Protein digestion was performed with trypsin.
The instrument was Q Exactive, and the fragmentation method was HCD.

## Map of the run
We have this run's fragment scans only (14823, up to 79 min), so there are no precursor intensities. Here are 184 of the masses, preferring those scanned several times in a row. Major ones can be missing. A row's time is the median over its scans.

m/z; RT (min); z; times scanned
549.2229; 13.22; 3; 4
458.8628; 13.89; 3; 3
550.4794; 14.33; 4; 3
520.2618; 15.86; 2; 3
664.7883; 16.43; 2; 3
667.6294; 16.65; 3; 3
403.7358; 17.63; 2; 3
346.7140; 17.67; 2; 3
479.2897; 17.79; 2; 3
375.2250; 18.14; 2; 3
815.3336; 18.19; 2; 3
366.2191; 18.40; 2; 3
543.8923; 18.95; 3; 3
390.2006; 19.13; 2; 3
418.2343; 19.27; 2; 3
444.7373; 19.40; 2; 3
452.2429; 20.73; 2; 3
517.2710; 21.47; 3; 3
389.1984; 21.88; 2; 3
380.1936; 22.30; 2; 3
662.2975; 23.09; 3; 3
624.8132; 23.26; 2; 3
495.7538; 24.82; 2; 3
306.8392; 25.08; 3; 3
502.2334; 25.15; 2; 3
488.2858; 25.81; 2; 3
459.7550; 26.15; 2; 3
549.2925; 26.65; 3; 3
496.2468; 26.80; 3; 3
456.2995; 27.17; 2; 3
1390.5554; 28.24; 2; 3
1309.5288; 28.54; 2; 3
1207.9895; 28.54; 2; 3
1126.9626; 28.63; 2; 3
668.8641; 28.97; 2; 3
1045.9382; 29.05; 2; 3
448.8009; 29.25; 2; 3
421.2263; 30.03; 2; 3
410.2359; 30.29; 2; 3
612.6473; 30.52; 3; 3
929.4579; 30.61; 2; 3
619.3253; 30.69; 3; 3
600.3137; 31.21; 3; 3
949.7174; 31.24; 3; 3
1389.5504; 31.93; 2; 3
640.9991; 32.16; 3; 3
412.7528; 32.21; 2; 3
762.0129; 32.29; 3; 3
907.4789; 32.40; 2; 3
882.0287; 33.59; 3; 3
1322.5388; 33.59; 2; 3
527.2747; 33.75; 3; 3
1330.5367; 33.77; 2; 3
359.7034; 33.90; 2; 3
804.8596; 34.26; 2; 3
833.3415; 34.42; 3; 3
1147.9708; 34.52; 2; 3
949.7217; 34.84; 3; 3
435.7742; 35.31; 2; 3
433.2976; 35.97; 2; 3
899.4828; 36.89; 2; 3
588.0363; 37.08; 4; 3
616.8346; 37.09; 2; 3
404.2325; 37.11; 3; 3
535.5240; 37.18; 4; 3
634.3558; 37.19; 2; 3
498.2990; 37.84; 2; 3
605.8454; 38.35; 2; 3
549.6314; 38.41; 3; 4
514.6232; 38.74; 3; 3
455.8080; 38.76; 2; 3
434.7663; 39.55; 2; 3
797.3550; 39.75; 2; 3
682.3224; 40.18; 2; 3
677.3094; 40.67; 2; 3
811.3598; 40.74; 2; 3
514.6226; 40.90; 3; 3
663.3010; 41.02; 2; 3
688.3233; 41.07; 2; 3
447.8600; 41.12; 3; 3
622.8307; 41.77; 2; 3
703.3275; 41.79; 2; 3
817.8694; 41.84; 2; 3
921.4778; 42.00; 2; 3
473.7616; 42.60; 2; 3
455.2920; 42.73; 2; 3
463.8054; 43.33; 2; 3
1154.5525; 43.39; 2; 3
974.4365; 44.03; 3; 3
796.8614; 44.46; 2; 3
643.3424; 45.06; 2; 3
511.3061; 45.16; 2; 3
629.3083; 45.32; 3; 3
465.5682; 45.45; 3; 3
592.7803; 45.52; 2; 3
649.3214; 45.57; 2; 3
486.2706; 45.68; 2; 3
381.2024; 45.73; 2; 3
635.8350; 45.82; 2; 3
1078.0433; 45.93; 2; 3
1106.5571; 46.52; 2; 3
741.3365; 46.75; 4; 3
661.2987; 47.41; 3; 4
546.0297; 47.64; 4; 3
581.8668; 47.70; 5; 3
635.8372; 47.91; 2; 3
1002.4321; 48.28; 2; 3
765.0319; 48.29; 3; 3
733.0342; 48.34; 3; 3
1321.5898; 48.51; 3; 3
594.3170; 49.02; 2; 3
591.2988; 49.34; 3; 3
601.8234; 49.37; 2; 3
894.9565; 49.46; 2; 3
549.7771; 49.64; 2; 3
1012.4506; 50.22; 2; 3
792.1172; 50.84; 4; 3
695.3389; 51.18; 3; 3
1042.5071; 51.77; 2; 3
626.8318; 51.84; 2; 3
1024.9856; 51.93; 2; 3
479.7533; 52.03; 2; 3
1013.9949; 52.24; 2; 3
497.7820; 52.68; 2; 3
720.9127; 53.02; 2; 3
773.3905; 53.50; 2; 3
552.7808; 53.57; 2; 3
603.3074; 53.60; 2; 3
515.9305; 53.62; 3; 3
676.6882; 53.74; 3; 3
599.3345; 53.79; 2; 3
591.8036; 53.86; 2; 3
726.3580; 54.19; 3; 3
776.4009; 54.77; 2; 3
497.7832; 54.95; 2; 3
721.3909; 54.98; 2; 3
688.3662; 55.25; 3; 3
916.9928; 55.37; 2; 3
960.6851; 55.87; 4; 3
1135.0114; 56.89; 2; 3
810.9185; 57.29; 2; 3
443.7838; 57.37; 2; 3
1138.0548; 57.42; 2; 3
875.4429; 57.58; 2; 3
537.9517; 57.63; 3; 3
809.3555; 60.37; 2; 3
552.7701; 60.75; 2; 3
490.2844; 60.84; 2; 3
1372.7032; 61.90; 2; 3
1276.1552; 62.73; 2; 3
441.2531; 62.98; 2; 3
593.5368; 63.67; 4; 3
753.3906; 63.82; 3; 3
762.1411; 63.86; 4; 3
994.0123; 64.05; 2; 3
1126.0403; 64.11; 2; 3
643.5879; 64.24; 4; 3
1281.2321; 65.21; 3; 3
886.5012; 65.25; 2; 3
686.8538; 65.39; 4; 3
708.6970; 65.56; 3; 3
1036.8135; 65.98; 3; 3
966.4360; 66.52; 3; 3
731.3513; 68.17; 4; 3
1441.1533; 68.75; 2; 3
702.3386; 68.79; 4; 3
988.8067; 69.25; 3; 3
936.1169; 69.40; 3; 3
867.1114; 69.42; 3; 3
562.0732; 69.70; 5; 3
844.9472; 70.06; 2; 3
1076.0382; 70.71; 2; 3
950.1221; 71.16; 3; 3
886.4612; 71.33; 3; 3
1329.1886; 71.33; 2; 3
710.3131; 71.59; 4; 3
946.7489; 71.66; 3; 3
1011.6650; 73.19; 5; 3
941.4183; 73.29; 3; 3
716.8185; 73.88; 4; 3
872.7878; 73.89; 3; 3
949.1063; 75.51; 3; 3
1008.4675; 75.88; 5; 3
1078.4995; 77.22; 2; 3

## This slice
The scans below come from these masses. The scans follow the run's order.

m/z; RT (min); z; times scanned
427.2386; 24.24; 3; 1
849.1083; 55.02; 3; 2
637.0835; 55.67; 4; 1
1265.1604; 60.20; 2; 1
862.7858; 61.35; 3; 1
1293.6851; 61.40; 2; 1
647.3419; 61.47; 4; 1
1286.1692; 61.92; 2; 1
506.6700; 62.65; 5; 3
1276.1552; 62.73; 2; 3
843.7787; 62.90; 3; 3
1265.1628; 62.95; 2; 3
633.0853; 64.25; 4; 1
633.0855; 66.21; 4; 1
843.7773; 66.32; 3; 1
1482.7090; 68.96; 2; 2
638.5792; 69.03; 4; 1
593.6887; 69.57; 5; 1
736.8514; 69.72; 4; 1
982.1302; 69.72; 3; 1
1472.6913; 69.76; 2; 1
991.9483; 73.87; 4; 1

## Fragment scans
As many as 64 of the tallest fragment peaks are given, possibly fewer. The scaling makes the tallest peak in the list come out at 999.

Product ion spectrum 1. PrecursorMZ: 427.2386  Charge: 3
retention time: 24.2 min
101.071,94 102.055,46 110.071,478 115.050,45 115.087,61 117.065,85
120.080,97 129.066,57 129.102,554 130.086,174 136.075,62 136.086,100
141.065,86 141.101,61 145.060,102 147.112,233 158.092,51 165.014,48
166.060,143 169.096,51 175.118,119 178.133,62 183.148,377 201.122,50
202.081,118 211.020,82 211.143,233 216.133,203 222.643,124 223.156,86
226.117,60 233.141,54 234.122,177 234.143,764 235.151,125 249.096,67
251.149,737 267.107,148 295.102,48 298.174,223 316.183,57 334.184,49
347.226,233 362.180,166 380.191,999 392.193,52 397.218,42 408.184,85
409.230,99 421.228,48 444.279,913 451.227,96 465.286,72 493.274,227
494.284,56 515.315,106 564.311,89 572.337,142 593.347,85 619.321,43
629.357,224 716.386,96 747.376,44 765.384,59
Identified fragments: y1 +K 147.112 | y2 +S 234.143 | y3 +L 347.226 | y4 +P 444.279 | y4²⁺ 222.643 | y5 +A 515.315 | y6 +G 572.337 | y7 +G 629.357 | y8 +S 716.386 | b2 +LH 251.149 | b3 +E 380.191 | b4 +I 493.274 | b5 +A 564.311 | b8 +SGG 765.384 | y1-H2O 129.102 | y1-NH3 130.086 | y2-H2O 216.133 | b2-H2O 233.141 | b3-H2O 362.180 | b8-H2O 747.376 | a2 223.156 | parent-H2O³⁺ 421.228 | GA-CO internal 101.071 | GG internal 115.050 | SG-CO internal 117.065 | GA internal 129.066 | AP-CO internal 141.101 | SG internal 145.060 | AP internal 169.096 | PL-CO internal 183.148 | LS internal 201.122 | SGG internal 202.081 | PL internal 211.143 | GAP internal 226.117 | HE-H2O internal 249.096 | HE internal 267.107 | PLS internal 298.174 | HEIA internal 451.227 | imm(E) 102.055 | imm(H) 110.071
Proposed peptide: LHEIASGGAPLSK
Confidence in the match: 99%

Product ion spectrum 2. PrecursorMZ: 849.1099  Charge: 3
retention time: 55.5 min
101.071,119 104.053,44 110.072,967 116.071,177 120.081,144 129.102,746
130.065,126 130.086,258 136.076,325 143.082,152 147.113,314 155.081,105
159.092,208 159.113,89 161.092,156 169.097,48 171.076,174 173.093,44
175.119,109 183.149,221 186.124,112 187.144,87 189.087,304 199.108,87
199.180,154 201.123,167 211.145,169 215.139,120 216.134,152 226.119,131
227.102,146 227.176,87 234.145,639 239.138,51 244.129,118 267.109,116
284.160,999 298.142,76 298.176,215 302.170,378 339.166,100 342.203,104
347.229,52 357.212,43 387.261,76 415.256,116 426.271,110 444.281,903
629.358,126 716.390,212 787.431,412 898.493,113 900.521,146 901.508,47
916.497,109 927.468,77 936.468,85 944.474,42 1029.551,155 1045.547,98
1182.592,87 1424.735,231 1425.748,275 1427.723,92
Relative to scan 1, the neutral mass is about 1265.61 Da heavier. The peaks in common include that scan's y1, y2, y3, y4, y7 and y8.
Identified fragments: y1 +K 147.113 | y2 +S 234.145 | y3 +L 347.229 | y4 +P 444.281 | y7 +GGA 629.358 | y8 +S 716.390 | y9 +A 787.431 | y10 +I 900.521 | y11 +E 1029.551 | y18²⁺ 944.474 | b2 +ST 189.087 | b3 +L 302.170 | b4 +I 415.256 | b8 936.468 | y1-H2O 129.102 | y1-NH3 130.086 | y2-H2O 216.134 | y4-H2O 426.271 | b2-H2O 171.076 | b3-H2O 284.160 | a2 161.092 | a4 387.261 | AP internal 169.097 | PL-CO internal 183.149 | TL-CO internal 187.144 | LI-CO internal 199.180 | LS internal 201.123 | PL internal 211.145 | TL internal 215.139 | GAP internal 226.119 | LI internal 227.176 | DK internal 244.129 | PLS internal 298.176 | LID internal 342.203 | IDK internal 357.212 | imm(H) 110.072 | imm(Y) 136.076
Proposed peptide: STLIDKYDLSNLH[Oxidation]EIASGGAPLSK
Confidence in the match: 70%
Other contenders: other, probability 30%

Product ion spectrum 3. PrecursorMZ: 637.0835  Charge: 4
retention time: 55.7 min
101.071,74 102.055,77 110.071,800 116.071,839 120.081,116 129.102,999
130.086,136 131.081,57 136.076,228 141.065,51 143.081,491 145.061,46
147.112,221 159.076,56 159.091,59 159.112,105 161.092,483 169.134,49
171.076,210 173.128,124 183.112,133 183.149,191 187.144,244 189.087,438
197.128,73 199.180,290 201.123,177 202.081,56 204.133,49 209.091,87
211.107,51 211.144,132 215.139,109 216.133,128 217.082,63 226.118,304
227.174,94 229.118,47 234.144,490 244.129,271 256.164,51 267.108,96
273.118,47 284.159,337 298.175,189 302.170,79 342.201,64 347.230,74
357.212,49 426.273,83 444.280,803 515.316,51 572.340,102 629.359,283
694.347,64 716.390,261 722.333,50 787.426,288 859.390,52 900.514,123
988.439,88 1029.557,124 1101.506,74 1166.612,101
Identified fragments: y1 +K 147.112 | y2 +S 234.144 | y3 +L 347.230 | y4 +P 444.280 | y5 +A 515.316 | y6 +G 572.340 | y7 +G 629.359 | y8 +S 716.390 | y9 +A 787.426 | y10 +I 900.514 | y11 +E 1029.557 | b2 +ST 189.087 | b3 +L 302.170 | y1-H2O 129.102 | y1-NH3 130.086 | y2-H2O 216.133 | y4-H2O 426.273 | b2-H2O 171.076 | b3-H2O 284.159 | a2 161.092 | AS-CO internal 131.081 | AS-H2O internal 141.065 | SG internal 145.061 | AS internal 159.076 | LS-CO internal 173.128 | LS-H2O internal 183.112 | PL-CO internal 183.149 | TL-CO internal 187.144 | TL-H2O internal 197.128 | LI-CO internal 199.180 | LS internal 201.123 | SN internal 202.081 | PL internal 211.144 | TL internal 215.139 | GAP internal 226.118 | LI internal 227.174 | ID internal 229.118 | DK internal 244.129 | ASGG internal 273.118 | PLS internal 298.175 | LID internal 342.201 | IDK internal 357.212 | imm(E) 102.055 | imm(H) 110.071 | imm(Y) 136.076
Proposed peptide: STLIDKYDLSNLH[Oxidation]EIASGGAPLSK
Confidence in the match: 30%
Other contenders: other, probability 70%

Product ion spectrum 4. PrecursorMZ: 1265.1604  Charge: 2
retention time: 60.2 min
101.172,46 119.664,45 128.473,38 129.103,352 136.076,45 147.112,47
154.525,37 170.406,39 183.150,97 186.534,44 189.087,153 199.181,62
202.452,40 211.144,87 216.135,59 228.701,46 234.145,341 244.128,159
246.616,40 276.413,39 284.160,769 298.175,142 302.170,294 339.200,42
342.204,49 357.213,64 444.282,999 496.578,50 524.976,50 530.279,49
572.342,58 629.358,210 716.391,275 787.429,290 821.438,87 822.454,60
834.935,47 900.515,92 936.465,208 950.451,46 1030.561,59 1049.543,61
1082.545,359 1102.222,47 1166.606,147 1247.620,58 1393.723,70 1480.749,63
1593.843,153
Against scan 1, this peptide measures about 1249.61 Da heavier. Recurring here: that scan's y1, y2, y4, y6, y7 and y8.
Identified fragments: y1 +K 147.112 | y2 +S 234.145 | y4 +PL 444.282 | y6 +GA 572.342 | y7 +G 629.358 | y8 +S 716.391 | y9 +A 787.429 | y10 +I 900.515 | y12 +HE 1166.606 | y14 +NL 1393.723 | y15 +S 1480.749 | y16 +L 1593.843 | b2 +ST 189.087 | b3 +L 302.170 | b5 +ID 530.279 | b7 +KY 821.438 | b8 +D 936.465 | b9 +L 1049.543 | y1-H2O 129.103 | y2-H2O 216.135 | b3-H2O 284.160 | PL-CO internal 183.150 | PL internal 211.144 | DK internal 244.128 | PLS internal 298.175 | GAPL internal 339.200 | IDK internal 357.213 | imm(Y) 136.076
Proposed peptide: STLIDKYDLSNLHEIASGGAPLSK
Confidence in the match: 99%

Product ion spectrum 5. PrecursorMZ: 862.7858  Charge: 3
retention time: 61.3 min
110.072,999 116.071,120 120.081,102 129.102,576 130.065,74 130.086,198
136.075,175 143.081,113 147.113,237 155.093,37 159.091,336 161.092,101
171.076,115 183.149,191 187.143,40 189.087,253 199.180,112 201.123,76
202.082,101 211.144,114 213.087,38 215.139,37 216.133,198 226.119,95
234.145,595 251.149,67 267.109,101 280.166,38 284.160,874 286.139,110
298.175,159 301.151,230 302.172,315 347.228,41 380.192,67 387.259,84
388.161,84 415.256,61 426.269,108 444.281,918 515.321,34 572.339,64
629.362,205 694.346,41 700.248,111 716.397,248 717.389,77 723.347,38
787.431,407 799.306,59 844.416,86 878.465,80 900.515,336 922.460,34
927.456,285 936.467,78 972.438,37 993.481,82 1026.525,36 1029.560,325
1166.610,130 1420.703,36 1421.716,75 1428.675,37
Identified fragments: y1 +K 147.113 | y2 +S 234.145 | y3 +L 347.228 | y4 +P 444.281 | y5 +A 515.321 | y6 +G 572.339 | y7 +G 629.362 | y8 +S 716.397 | y9 +A 787.431 | y10 +I 900.515 | y11 +E 1029.560 | y12 +H 1166.610 | b2 +ST 189.087 | b3 +L 302.172 | b4 +I 415.256 | b7 +DK[Carbamidomethyl]Y 878.465 | b8 +D 993.481 | y1-H2O 129.102 | y1-NH3 130.086 | y2-H2O 216.133 | y4-H2O 426.269 | b2-H2O 171.076 | b3-H2O 284.160 | a2 161.092 | a4 387.259 | PL-CO internal 183.149 | TL-CO internal 187.143 | LS internal 201.123 | SN internal 202.082 | PL internal 211.144 | TL internal 215.139 | GAP internal 226.119 | LH internal 251.149 | HE internal 267.109 | PLS-H2O internal 280.166 | PLS internal 298.175 | DK[Carbamidomethyl] internal 301.151 | LHE internal 380.192 | imm(H) 110.072 | imm(Y) 136.075
Proposed peptide: STLIDK[Carbamidomethyl]YDLSNLHEIASGGAPLSK
Confidence in the match: 45%
Other contenders: STLID[Carbamidomethyl]KYDLSNLHEIASGGAPLSK, probability 30%; other, probability 25%
These differ only in where the modification sits.

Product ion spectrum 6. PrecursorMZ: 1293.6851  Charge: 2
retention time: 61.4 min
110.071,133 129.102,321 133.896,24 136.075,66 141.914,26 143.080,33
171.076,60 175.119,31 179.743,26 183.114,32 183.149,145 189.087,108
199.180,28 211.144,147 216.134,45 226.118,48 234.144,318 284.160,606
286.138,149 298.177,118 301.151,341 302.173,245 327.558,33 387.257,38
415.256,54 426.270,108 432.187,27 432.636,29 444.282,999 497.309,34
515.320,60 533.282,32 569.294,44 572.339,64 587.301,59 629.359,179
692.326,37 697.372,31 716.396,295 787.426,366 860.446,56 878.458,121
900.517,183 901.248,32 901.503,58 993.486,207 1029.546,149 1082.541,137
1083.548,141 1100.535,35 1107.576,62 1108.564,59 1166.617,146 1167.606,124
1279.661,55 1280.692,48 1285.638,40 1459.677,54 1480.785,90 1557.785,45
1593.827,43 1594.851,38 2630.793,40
Identified fragments: y2 +SK 234.144 | y4 +PL 444.282 | y5 +A 515.320 | y6 +G 572.339 | y7 +G 629.359 | y8 +S 716.396 | y9 +A 787.426 | y10 +I 900.517 | y11 +E 1029.546 | y12 +H 1166.617 | y14²⁺ +NL 697.372 | y15 +S 1480.785 | b2 +ST 189.087 | b3 +L 302.173 | b4 +I 415.256 | b5 +D[Carbamidomethyl] 587.301 | b7 +KY 878.458 | b8 +D 993.486 | b13 1557.785 | y1-H2O 129.102 | y2-H2O 216.134 | y4-H2O 426.270 | y5-H2O 497.309 | b2-H2O 171.076 | b3-H2O 284.160 | b5-H2O 569.294 | b7-H2O 860.446 | a4 387.257 | PL-CO internal 183.149 | PL internal 211.144 | GAP internal 226.118 | ID[Carbamidomethyl] internal 286.138 | PLS internal 298.177 | D[Carbamidomethyl]K internal 301.151 | imm(H) 110.071 | imm(Y) 136.075
Proposed peptide: STLID[Carbamidomethyl]KYDLSNLHEIASGGAPLSK
Confidence in the match: 40%
Other contenders: other, probability 60%

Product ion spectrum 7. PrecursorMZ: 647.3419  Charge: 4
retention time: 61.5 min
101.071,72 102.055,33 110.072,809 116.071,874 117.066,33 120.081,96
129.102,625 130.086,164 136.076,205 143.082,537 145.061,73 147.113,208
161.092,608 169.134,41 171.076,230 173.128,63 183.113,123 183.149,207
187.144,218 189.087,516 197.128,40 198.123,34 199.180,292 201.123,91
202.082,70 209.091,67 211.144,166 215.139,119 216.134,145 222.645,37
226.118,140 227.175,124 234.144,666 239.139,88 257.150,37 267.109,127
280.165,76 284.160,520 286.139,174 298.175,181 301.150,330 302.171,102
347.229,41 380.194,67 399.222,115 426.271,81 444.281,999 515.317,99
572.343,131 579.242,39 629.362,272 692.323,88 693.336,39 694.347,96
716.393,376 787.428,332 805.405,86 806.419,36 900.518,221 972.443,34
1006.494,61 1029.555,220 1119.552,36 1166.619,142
Identified fragments: y1 +K 147.113 | y2 +S 234.144 | y3 +L 347.229 | y4 +P 444.281 | y4²⁺ 222.645 | y5 +A 515.317 | y6 +G 572.343 | y7 +G 629.362 | y8 +S 716.393 | y9 +A 787.428 | y10 +I 900.518 | y11 +E 1029.555 | y12 +H 1166.619 | b2 +ST 189.087 | b3 +L 302.171 | y1-H2O 129.102 | y1-NH3 130.086 | y2-H2O 216.134 | y4-H2O 426.271 | b2-H2O 171.076 | b3-H2O 284.160 | a2 161.092 | SG-CO internal 117.066 | SG internal 145.061 | LS-CO internal 173.128 | LS-H2O internal 183.113 | PL-CO internal 183.149 | TL-CO internal 187.144 | TL-H2O internal 197.128 | LI-CO internal 199.180 | LS internal 201.123 | SN internal 202.082 | PL internal 211.144 | TL internal 215.139 | GAP internal 226.118 | LI internal 227.175 | HE internal 267.109 | PLS-H2O internal 280.165 | PLS internal 298.175 | DK[Carbamidomethyl] internal 301.150 | LHE internal 380.194 | DK[Carbamidomethyl]YD internal 579.242 | imm(E) 102.055 | imm(H) 110.072 | imm(Y) 136.076
Proposed peptide: STLIDK[Carbamidomethyl]YDLSNLHEIASGGAPLSK
Confidence in the match: 30%
Other contenders: STLID[Carbamidomethyl]KYDLSNLHEIASGGAPLSK, probability 20%; STLIDKYD[Carbamidomethyl]LSNLHEIASGGAPLSK, probability 20%; other, probability 30%
These differ only in where the modification sits.

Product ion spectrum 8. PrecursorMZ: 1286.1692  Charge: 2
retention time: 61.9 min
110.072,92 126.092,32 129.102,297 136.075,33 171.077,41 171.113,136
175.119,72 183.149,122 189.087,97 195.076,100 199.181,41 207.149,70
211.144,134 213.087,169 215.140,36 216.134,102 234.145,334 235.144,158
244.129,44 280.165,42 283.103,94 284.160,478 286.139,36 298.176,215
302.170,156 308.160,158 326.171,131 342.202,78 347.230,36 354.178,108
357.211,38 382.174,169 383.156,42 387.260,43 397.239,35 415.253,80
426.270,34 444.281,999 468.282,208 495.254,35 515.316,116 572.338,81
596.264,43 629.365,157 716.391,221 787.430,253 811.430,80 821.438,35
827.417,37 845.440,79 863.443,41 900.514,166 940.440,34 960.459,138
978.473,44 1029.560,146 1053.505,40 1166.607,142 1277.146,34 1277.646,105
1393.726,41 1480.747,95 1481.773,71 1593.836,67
Identified fragments: no ion series assigned
Proposed peptide: no reliable match

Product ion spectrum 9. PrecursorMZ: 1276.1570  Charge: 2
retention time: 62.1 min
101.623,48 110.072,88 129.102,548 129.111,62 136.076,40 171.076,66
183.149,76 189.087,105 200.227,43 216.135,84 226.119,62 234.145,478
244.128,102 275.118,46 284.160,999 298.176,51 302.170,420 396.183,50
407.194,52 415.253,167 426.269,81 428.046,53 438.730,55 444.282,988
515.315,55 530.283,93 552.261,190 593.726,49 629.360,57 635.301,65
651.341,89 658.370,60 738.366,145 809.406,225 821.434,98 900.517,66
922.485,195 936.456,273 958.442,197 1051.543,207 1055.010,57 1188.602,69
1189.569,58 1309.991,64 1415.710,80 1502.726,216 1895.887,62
Identified fragments: no ion series assigned
Proposed peptide: unknown

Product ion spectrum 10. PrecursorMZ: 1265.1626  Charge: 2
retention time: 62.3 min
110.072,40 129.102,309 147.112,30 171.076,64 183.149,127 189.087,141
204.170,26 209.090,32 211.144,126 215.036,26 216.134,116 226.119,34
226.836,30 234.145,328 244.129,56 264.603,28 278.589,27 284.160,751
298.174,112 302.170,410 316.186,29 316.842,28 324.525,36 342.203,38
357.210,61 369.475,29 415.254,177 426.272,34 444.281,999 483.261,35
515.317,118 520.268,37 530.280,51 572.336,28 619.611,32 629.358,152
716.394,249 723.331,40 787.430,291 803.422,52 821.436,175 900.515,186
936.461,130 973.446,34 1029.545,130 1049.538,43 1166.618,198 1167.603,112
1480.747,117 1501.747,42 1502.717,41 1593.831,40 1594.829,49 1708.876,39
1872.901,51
The same precursor as scan 4, but 2 min later. Recurring here: that scan's y6, y7, y8, y9, y10, y12, y15 and y16.
Identified fragments: y1 +K 147.112 | y2 +S 234.145 | y4 +PL 444.281 | y5 +A 515.317 | y6 +G 572.336 | y7 +G 629.358 | y8 +S 716.394 | y9 +A 787.430 | y10 +I 900.515 | y11 +E 1029.545 | y12 +H 1166.618 | y15 +SNL 1480.747 | y16 +L 1593.831 | y17 +D 1708.876 | b2 +ST 189.087 | b3 +L 302.170 | b4 +I 415.254 | b5 +D 530.280 | b7 +KY 821.436 | b8 +D 936.461 | b9 +L 1049.538 | y1-H2O 129.102 | y2-H2O 216.134 | y4-H2O 426.272 | b2-H2O 171.076 | b3-H2O 284.160 | b7-H2O 803.422 | PL-CO internal 183.149 | PL internal 211.144 | GAP internal 226.119 | DK internal 244.129 | PLS internal 298.174 | LID internal 342.203 | IDK internal 357.210 | imm(H) 110.072 | y16 isotope 1594.829
Proposed peptide: STLIDKYDLSNLHEIASGGAPLSK
Confidence in the match: 99%

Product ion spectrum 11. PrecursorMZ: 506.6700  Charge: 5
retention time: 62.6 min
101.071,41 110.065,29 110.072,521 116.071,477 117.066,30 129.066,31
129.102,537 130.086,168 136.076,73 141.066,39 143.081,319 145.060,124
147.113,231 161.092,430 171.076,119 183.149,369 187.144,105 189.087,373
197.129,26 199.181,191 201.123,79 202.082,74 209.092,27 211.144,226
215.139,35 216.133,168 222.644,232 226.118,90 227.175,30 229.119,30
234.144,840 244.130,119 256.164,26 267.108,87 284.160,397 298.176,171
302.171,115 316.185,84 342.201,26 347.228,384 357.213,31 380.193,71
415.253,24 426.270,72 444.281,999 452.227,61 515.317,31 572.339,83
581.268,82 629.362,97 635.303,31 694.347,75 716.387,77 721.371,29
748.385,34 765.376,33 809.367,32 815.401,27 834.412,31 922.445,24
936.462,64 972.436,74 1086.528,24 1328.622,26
The same neutral mass as scan 10, at another charge and at about the same time. The peaks in common include scan 10's b8, y1, y2, y4, y5, y6, y7 and y8.
Identified fragments: y1 +K 147.113 | y2 +S 234.144 | y3 +L 347.228 | y4 +P 444.281 | y4²⁺ 222.644 | y5 +A 515.317 | y6 +G 572.339 | y7 +G 629.362 | y8 +S 716.387 | b2 +ST 189.087 | b3 +L 302.171 | b4 +I 415.253 | b8 936.462 | b14²⁺ 815.401 | y1-H2O 129.102 | y1-NH3 130.086 | y2-H2O 216.133 | y4-H2O 426.270 | b2-H2O 171.076 | b3-H2O 284.160 | a2 161.092 | GA-CO internal 101.071 | SG-CO internal 117.066 | GA internal 129.066 | SG internal 145.060 | PL-CO internal 183.149 | TL-CO internal 187.144 | TL-H2O internal 197.129 | LI-CO internal 199.181 | LS internal 201.123 | SN internal 202.082 | PL internal 211.144 | TL internal 215.139 | GAP internal 226.118 | LI internal 227.175 | ID internal 229.119 | DK internal 244.130 | HE internal 267.108 | PLS internal 298.176 | LID internal 342.201 | IDK internal 357.213 | LHE internal 380.193 | SNLH internal 452.227 | imm(H) 110.072 | imm(Y) 136.076
Proposed peptide: STLIDKYDLSNLHEIASGGAPLSK
Confidence in the match: 99%

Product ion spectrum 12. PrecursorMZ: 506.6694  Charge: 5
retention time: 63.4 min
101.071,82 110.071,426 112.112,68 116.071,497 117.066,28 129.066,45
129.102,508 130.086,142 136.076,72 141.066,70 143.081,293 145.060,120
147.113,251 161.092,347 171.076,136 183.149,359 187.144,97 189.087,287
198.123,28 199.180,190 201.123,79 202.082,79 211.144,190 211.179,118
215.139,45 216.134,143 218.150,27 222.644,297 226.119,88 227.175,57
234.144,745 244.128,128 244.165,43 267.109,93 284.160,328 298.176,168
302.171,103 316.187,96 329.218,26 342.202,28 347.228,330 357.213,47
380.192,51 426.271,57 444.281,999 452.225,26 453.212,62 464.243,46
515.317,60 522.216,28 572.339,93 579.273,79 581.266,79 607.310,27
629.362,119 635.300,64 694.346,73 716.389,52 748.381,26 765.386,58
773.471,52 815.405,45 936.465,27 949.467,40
The same neutral mass as scan 10, at another charge. Recurring here: scan 10's b8, y1, y2, y4, y5, y6, y7 and y8.
Identified fragments: y1 +K 147.113 | y2 +S 234.144 | y3 +L 347.228 | y4 +P 444.281 | y4²⁺ 222.644 | y5 +A 515.317 | y6 +G 572.339 | y7 +G 629.362 | y8 +S 716.389 | b2 +ST 189.087 | b3 +L 302.171 | b8 936.465 | b14²⁺ 815.405 | y1-H2O 129.102 | y1-NH3 130.086 | y2-H2O 216.134 | y3-H2O 329.218 | y4-H2O 426.271 | b2-H2O 171.076 | b3-H2O 284.160 | a2 161.092 | GA-CO internal 101.071 | SG-CO internal 117.066 | GA internal 129.066 | SG internal 145.060 | PL-CO internal 183.149 | TL-CO internal 187.144 | LI-CO internal 199.180 | LS internal 201.123 | SN internal 202.082 | PL internal 211.144 | TL internal 215.139 | GAP internal 226.119 | LI internal 227.175 | DK internal 244.128 | HE internal 267.109 | PLS internal 298.176 | LID internal 342.202 | IDK internal 357.213 | LHE internal 380.192 | SNLH internal 452.225 | DKYD internal 522.216 | imm(H) 110.071 | imm(Y) 136.076
Proposed peptide: STLIDKYDLSNLHEIASGGAPLSK
Confidence in the match: 99%

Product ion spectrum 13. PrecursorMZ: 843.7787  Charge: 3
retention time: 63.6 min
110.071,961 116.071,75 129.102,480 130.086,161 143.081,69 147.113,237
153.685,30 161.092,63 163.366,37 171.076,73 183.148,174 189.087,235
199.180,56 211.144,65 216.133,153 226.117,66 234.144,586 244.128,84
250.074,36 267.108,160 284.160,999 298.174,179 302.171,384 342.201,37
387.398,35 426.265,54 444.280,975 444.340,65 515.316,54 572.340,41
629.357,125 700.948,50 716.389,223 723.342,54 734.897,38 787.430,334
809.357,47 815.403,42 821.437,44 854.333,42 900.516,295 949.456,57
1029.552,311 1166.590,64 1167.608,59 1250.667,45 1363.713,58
The same neutral mass as scan 11, at another charge. Shared peaks include scan 11's b14²⁺, y1, y2, y4, y5, y6, y7 and y8.
Identified fragments: y1 +K 147.113 | y2 +S 234.144 | y4 +PL 444.280 | y5 +A 515.316 | y6 +G 572.340 | y7 +G 629.357 | y8 +S 716.389 | y9 +A 787.430 | y10 +I 900.516 | y11 +E 1029.552 | b2 +ST 189.087 | b3 +L 302.171 | b7 821.437 | b12 1363.713 | b14²⁺ +HE 815.403 | y1-H2O 129.102 | y1-NH3 130.086 | y2-H2O 216.133 | y4-H2O 426.265 | b2-H2O 171.076 | b3-H2O 284.160 | a2 161.092 | PL-CO internal 183.148 | PL internal 211.144 | GAP internal 226.117 | DK internal 244.128 | HE internal 267.108 | PLS internal 298.174 | LID internal 342.201 | imm(H) 110.071
Proposed peptide: STLIDKYDLSNLHEIASGGAPLSK
Confidence in the match: 99%

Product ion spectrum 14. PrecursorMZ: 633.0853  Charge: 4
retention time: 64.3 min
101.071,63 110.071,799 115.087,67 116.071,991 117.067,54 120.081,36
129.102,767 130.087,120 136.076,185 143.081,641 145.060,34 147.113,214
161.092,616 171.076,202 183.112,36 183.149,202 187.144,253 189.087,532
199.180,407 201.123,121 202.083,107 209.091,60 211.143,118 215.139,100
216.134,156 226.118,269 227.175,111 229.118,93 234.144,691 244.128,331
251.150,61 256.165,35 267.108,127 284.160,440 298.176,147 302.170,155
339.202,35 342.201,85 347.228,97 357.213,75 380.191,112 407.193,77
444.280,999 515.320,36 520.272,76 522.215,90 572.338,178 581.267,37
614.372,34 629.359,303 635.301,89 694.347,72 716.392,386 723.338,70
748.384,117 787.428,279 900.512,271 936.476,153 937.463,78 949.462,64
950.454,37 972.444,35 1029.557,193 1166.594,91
Same neutral mass as scan 10, at another charge, but 2 min later. The peaks in common include scan 10's y4, y5, y6, y7, y8, y9, y10 and y11.
Identified fragments: y1 +K 147.113 | y2 +S 234.144 | y3 +L 347.228 | y4 +P 444.280 | y5 +A 515.320 | y6 +G 572.338 | y7 +G 629.359 | y8 +S 716.392 | y9 +A 787.428 | y10 +I 900.512 | y11 +E 1029.557 | b2 +ST 189.087 | b3 +L 302.170 | b8 936.476 | y1-H2O 129.102 | y1-NH3 130.087 | y2-H2O 216.134 | b2-H2O 171.076 | b3-H2O 284.160 | a2 161.092 | SG-CO internal 117.067 | SG internal 145.060 | LS-H2O internal 183.112 | PL-CO internal 183.149 | TL-CO internal 187.144 | LI-CO internal 199.180 | LS internal 201.123 | SN internal 202.083 | PL internal 211.143 | TL internal 215.139 | GAP internal 226.118 | LI internal 227.175 | ID internal 229.118 | DK internal 244.128 | LH internal 251.150 | HE internal 267.108 | PLS internal 298.176 | GAPL internal 339.202 | LID internal 342.201 | IDK internal 357.213 | LHE internal 380.191 | DKY internal 407.193 | IDKY internal 520.272 | DKYD internal 522.215 | imm(H) 110.071 | imm(Y) 136.076
Proposed peptide: STLIDKYDLSNLHEIASGGAPLSK
Confidence in the match: 99%

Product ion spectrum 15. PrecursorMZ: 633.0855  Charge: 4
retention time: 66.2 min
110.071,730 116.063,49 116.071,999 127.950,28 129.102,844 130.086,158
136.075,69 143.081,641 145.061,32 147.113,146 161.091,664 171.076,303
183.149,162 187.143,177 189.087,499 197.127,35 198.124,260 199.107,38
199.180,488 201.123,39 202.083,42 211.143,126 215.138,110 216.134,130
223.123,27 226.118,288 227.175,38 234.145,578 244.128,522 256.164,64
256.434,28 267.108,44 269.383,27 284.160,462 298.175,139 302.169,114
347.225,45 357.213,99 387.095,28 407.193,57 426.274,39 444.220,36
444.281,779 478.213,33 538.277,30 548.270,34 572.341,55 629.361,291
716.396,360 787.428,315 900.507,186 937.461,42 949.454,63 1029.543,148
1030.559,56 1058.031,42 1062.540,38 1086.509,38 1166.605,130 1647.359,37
The same neutral mass as scan 11, at another charge, but 4 min later. Shared peaks include scan 11's b3, y1, y2, y3, y4, y6, y7 and y8.
Identified fragments: y1 +K 147.113 | y2 +S 234.145 | y3 +L 347.225 | y4 +P 444.281 | y6 +GA 572.341 | y7 +G 629.361 | y8 +S 716.396 | y9 +A 787.428 | y10 +I 900.507 | y11 +E 1029.543 | y12 +H 1166.605 | y20²⁺ 1058.031 | b2 +ST 189.087 | b3 +L 302.169 | y1-H2O 129.102 | y1-NH3 130.086 | y2-H2O 216.134 | y4-H2O 426.274 | b2-H2O 171.076 | b3-H2O 284.160 | a2 161.091 | SG internal 145.061 | PL-CO internal 183.149 | TL-CO internal 187.143 | TL-H2O internal 197.127 | LI-CO internal 199.180 | LS internal 201.123 | SN internal 202.083 | PL internal 211.143 | TL internal 215.138 | GAP internal 226.118 | LI internal 227.175 | DK internal 244.128 | HE internal 267.108 | PLS internal 298.175 | IDK internal 357.213 | DKY internal 407.193 | imm(H) 110.071 | imm(Y) 136.075
Proposed peptide: STLIDKYDLSNLHEIASGGAPLSK
Confidence in the match: 99%

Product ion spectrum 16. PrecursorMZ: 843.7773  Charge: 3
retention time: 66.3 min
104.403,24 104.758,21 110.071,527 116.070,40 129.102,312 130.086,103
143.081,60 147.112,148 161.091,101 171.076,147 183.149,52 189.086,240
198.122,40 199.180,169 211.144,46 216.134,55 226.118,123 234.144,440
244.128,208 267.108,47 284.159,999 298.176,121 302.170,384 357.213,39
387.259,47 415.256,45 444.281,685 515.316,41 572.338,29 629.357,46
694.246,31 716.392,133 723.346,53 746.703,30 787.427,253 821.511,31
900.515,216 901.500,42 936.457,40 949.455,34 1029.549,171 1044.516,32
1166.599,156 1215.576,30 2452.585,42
Same neutral mass as scan 12, at another charge, but 3 min later. The peaks in common include that scan's b8, y1, y2, y4, y5, y6, y7 and y8.
Identified fragments: y1 +K 147.112 | y2 +S 234.144 | y4 +PL 444.281 | y5 +A 515.316 | y6 +G 572.338 | y7 +G 629.357 | y8 +S 716.392 | y9 +A 787.427 | y10 +I 900.515 | y11 +E 1029.549 | y12 +H 1166.599 | b2 +ST 189.086 | b3 +L 302.170 | b4 +I 415.256 | b8 936.457 | y1-H2O 129.102 | y1-NH3 130.086 | y2-H2O 216.134 | b2-H2O 171.076 | b3-H2O 284.159 | a2 161.091 | a4 387.259 | PL-CO internal 183.149 | PL internal 211.144 | GAP internal 226.118 | DK internal 244.128 | HE internal 267.108 | PLS internal 298.176 | IDK internal 357.213 | imm(H) 110.071
Proposed peptide: STLIDKYDLSNLHEIASGGAPLSK
Confidence in the match: 99%

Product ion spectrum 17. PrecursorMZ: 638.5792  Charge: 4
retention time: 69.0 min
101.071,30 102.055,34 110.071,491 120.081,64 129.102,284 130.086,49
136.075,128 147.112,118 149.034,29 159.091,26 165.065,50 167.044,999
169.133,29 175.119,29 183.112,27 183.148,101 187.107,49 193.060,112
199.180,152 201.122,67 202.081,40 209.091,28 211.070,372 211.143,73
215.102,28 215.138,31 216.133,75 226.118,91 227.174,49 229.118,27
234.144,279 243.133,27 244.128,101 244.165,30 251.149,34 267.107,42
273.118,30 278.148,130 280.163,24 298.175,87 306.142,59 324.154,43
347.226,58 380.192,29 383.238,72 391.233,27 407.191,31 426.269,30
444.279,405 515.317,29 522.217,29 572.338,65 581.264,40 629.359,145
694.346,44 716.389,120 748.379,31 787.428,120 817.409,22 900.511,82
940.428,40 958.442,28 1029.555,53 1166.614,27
Identified fragments: no ion series assigned
Proposed peptide: unidentified

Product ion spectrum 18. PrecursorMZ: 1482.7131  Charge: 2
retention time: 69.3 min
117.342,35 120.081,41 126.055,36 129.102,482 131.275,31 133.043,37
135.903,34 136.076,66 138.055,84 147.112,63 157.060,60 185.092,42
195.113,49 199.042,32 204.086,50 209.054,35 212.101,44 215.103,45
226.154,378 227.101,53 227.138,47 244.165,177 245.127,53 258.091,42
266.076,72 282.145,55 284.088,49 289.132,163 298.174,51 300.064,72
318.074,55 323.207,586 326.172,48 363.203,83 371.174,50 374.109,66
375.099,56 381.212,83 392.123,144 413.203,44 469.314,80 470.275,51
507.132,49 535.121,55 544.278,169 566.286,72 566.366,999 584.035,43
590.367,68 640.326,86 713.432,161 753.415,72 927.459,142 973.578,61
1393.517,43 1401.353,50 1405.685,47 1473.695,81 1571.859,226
Identified fragments: y1 +K 147.112 | y2 +P 244.165 | y4 +PK 469.314 | y5 +P 566.366 | y6 +F 713.432 | y8 +FI 973.578 | y14 1571.859 | b2 +[Acetyl]-DC[Carbamidomethyl] 318.074 | b3 +G 375.099 | b4 +C[Carbamidomethyl] 535.121 | b11 1393.517 | y1-H2O 129.102 | y2-H2O 226.154 | y2-NH3 227.138 | b2-H2O 300.064 | a4 507.132 | parent-H2O²⁺ 1473.695 | TVP internal 298.174 | PPK internal 323.207 | VPE internal 326.172 | PC[Carbamidomethyl]I internal 371.174 | PEVS internal 413.203 | FPPK internal 470.275 | imm(F) 120.081 | imm(C(cam)) 133.043
Proposed peptide: [Acetyl]-DC[Carbamidomethyl]GC[Carbamidomethyl]KPC[Carbamidomethyl]IC[Carbamidomethyl]TVPEVSSVFIFPPKPK
Confidence in the match: 35%
Other contenders: other, probability 65%

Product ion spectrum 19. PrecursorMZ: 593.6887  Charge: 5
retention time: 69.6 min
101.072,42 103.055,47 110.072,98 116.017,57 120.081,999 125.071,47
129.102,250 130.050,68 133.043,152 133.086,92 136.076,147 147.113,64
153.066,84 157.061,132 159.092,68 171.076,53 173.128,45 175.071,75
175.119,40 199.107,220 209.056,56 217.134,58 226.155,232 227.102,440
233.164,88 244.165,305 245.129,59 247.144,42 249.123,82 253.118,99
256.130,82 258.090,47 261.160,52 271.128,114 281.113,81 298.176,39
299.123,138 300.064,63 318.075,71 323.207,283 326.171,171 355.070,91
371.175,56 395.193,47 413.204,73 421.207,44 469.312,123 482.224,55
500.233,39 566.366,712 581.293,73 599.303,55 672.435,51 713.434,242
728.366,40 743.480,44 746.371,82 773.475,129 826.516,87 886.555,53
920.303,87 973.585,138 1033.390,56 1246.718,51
Identified fragments: y1 +K 147.113 | y2 +P 244.165 | y4 +PK 469.312 | y5 +P 566.366 | y6 +F 713.434 | y7 +I 826.516 | y8 +F 973.585 | y11 +SSV 1246.718 | b2 +[Acetyl]-DC[Carbamidomethyl] 318.075 | b7 920.303 | b8 +I 1033.390 | y1-H2O 129.102 | y2-H2O 226.155 | b2-H2O 300.064 | a1 130.050 | TVP internal 298.176 | PPK internal 323.207 | VPE internal 326.171 | PC[Carbamidomethyl]I internal 371.175 | PEVS internal 413.204 | SSVF internal 421.207 | PEVSS internal 500.233 | PEVSSV internal 599.303 | imm(F) 120.081 | imm(C(cam)) 133.043
Proposed peptide: [Acetyl]-DC[Carbamidomethyl]GC[Carbamidomethyl]KPC[Carbamidomethyl]IC[Carbamidomethyl]TVPEVSSVFIFPPKPK
Confidence in the match: 40%
Other contenders: other, probability 60%

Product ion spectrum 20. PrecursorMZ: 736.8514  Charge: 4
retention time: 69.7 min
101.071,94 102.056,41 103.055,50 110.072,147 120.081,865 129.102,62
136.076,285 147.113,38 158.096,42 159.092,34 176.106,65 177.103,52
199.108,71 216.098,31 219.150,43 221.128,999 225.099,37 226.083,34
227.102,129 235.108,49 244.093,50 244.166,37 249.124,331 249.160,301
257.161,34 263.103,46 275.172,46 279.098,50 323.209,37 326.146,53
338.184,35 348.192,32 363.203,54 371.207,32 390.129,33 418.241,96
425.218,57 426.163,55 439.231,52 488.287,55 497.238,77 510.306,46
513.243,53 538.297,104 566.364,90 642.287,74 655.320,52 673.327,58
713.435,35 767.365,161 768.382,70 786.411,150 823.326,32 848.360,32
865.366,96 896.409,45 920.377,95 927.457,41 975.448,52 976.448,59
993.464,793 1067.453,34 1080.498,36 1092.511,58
Identified fragments: y1 +K 147.113 | y3 +RD 418.241 | y6 +SFD 767.365 | y7 +E 896.409 | y8 +P 993.464 | y8²⁺ 497.238 | b2 +TF 249.124 | b3 +V 348.192 | b6 +TSH 673.327 | b7 +L 786.411 | b17²⁺ 976.448 | y1-H2O 129.102 | y8-H2O 975.448 | b6-H2O 655.320 | b19-H2O²⁺ 1080.498 | a2 221.128 | PE-CO internal 199.108 | NE-CO internal 216.098 | SH internal 225.099 | NE-H2O internal 226.083 | PE internal 227.102 | SF internal 235.108 | NE internal 244.093 | DF internal 263.103 | YD internal 279.098 | TSH internal 326.146 | SHL internal 338.184 | YDF internal 426.163 | TSHL internal 439.231 | PPGFN internal 513.243 | PPGFNE internal 642.287 | imm(E) 102.056 | imm(H) 110.072 | imm(F) 120.081 | imm(Y) 136.076
Proposed peptide: TFVTSHLPPGFNEYDFVPESFDRDK
Confidence in the match: 90%

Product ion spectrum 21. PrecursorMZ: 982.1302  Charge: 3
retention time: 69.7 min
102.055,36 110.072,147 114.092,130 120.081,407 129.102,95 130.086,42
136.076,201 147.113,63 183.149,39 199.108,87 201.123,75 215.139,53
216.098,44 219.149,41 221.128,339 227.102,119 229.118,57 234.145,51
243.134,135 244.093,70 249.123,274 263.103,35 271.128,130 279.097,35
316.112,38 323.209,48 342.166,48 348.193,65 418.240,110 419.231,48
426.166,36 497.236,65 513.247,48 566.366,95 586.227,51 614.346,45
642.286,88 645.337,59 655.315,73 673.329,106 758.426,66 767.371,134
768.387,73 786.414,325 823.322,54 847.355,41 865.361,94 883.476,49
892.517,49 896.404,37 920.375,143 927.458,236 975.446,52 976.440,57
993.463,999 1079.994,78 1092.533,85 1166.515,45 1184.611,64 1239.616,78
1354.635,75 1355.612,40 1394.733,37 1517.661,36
Same neutral mass as scan 20, in a different charge state and at about the same time. The peaks in common include scan 20's b6, b7, y1, y3, y6, y7, y8 and y8²⁺.
Identified fragments: y1 +K 147.113 | y3 +RD 418.240 | y6 +SFD 767.371 | y7 +E 896.404 | y8 +P 993.463 | y8²⁺ 497.236 | y9 +V 1092.533 | y10 +F 1239.616 | y11 +D 1354.635 | y18²⁺ 1079.994 | b2 +TF 249.123 | b3 +V 348.193 | b6 +TSH 673.329 | b7 +L 786.414 | b8 +P 883.476 | b11 +PGF 1184.611 | y1-H2O 129.102 | y1-NH3 130.086 | y8-H2O 975.446 | b6-H2O 655.315 | a2 221.128 | a6 645.337 | parent-NH3³⁺ 976.440 | PE-CO internal 199.108 | VT internal 201.123 | NE-CO internal 216.098 | PE internal 227.102 | NE internal 244.093 | DF internal 263.103 | YD internal 279.097 | YDF internal 426.166 | PPGFN internal 513.247 | PPGFNE internal 642.286 | imm(E) 102.055 | imm(H) 110.072 | imm(F) 120.081 | imm(Y) 136.076
Proposed peptide: TFVTSHLPPGFNEYDFVPESFDRDK
Confidence in the match: 99%

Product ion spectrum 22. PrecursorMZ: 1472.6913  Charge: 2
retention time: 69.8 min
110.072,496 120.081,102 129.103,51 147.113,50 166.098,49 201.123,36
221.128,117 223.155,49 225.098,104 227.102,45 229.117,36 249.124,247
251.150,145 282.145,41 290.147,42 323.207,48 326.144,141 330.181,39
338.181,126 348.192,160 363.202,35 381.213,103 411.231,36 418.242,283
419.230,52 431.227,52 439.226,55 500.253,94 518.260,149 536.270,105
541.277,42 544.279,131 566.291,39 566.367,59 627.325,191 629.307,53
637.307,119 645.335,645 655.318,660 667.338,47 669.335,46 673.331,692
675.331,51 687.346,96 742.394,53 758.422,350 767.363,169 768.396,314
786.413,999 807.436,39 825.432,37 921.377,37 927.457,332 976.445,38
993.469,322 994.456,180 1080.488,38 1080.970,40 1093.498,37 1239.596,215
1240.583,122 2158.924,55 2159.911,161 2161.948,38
The same neutral mass as scan 21, in a different charge state and at about the same time. Recurring here: scan 21's b3, b6, b7, y1, y3, y6, y8 and y10.
Identified fragments: y1 +K 147.113 | y3 +RD 418.242 | y6 +SFD 767.363 | y8 +PE 993.469 | y10 +FV 1239.596 | b2 +TF 249.124 | b3 +V 348.192 | b5 +TS 536.270 | b6 +H 673.331 | b7 +L 786.413 | y1-H2O 129.103 | y8-NH3 976.445 | b3-H2O 330.181 | b4-H2O 431.227 | b5-H2O 518.260 | b6-H2O 655.318 | b7-H2O 768.396 | a2 221.128 | a6 645.335 | a7 758.422 | VT internal 201.123 | HL-CO internal 223.155 | SH internal 225.098 | PE internal 227.102 | HL internal 251.150 | TSH internal 326.144 | SHL internal 338.181 | imm(H) 110.072 | imm(F) 120.081
Proposed peptide: TFVTSHLPPGFNEYDFVPESFDRDK
Confidence in the match: 90%

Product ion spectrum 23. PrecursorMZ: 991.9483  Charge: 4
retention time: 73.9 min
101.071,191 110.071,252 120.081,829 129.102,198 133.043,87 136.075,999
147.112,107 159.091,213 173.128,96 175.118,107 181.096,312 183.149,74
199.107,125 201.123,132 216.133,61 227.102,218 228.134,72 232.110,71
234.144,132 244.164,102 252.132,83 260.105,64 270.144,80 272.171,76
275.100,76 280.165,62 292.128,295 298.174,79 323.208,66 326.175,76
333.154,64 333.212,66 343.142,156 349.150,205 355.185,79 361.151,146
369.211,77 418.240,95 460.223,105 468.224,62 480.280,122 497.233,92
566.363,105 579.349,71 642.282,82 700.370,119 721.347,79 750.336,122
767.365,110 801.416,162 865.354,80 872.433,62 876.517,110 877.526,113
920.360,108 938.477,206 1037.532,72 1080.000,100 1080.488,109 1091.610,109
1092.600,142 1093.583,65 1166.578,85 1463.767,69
Identified fragments: y1 +K 147.112 | y3 +RD 418.240 | y6 +SFD 767.365 | y8²⁺ +PE 497.233 | b2 +YQ 292.128 | b3 +G 349.150 | y1-H2O 129.102 | y6-NH3 750.336 | b2-NH3 275.100 | PPG internal 252.132 | QGF internal 333.154 | PPGFNE internal 642.282 | imm(Q) 101.071 | imm(H) 110.071 | imm(F) 120.081 | imm(Y) 136.075
Proposed peptide: YQGFQSM[Oxidation]YTFVTSHLPPGFNEYDFVPESFDRDK
Confidence in the match: 40%
Other contenders: YQGFQSMYTFVTSHLPP[Oxidation]GFNEYDFVPESFDRDK, probability 10%; YQGFQSMYTFVTSH[Oxidation]LPPGFNEYDFVPESFDRDK, probability 10%; other, probability 40%
These differ only in where the modification sits.

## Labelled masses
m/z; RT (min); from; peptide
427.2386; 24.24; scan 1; LHEIASGGAPLSK
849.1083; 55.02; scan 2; STLIDKYDLSNLH[Oxidation]EIASGGAPLSK (uncertain)
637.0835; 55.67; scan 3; STLIDKYDLSNLH[Oxidation]EIASGGAPLSK (only a guess)
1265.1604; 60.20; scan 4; STLIDKYDLSNLHEIASGGAPLSK
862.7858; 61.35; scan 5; STLIDK[Carbamidomethyl]YDLSNLHEIASGGAPLSK (only a guess)
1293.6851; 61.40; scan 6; STLID[Carbamidomethyl]KYDLSNLHEIASGGAPLSK (only a guess)
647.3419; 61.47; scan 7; STLIDK[Carbamidomethyl]YDLSNLHEIASGGAPLSK (only a guess)
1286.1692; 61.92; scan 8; not assigned
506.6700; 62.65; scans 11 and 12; STLIDKYDLSNLHEIASGGAPLSK
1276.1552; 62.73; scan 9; not assigned
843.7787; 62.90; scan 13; STLIDKYDLSNLHEIASGGAPLSK
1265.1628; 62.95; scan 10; STLIDKYDLSNLHEIASGGAPLSK
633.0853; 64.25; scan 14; STLIDKYDLSNLHEIASGGAPLSK
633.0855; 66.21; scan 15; STLIDKYDLSNLHEIASGGAPLSK
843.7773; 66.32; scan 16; STLIDKYDLSNLHEIASGGAPLSK
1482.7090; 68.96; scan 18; [Acetyl]-DC[Carbamidomethyl]GC[Carbamidomethyl]KPC[Carbamidomethyl]IC[Carbamidomethyl]TVPEVSSVFIFPPKPK (only a guess)
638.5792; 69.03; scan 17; not assigned
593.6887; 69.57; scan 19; [Acetyl]-DC[Carbamidomethyl]GC[Carbamidomethyl]KPC[Carbamidomethyl]IC[Carbamidomethyl]TVPEVSSVFIFPPKPK (only a guess)
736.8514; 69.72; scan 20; TFVTSHLPPGFNEYDFVPESFDRDK
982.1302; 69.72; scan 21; TFVTSHLPPGFNEYDFVPESFDRDK
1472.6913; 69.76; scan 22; TFVTSHLPPGFNEYDFVPESFDRDK
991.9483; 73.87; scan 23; YQGFQSM[Oxidation]YTFVTSHLPPGFNEYDFVPESFDRDK (only a guess)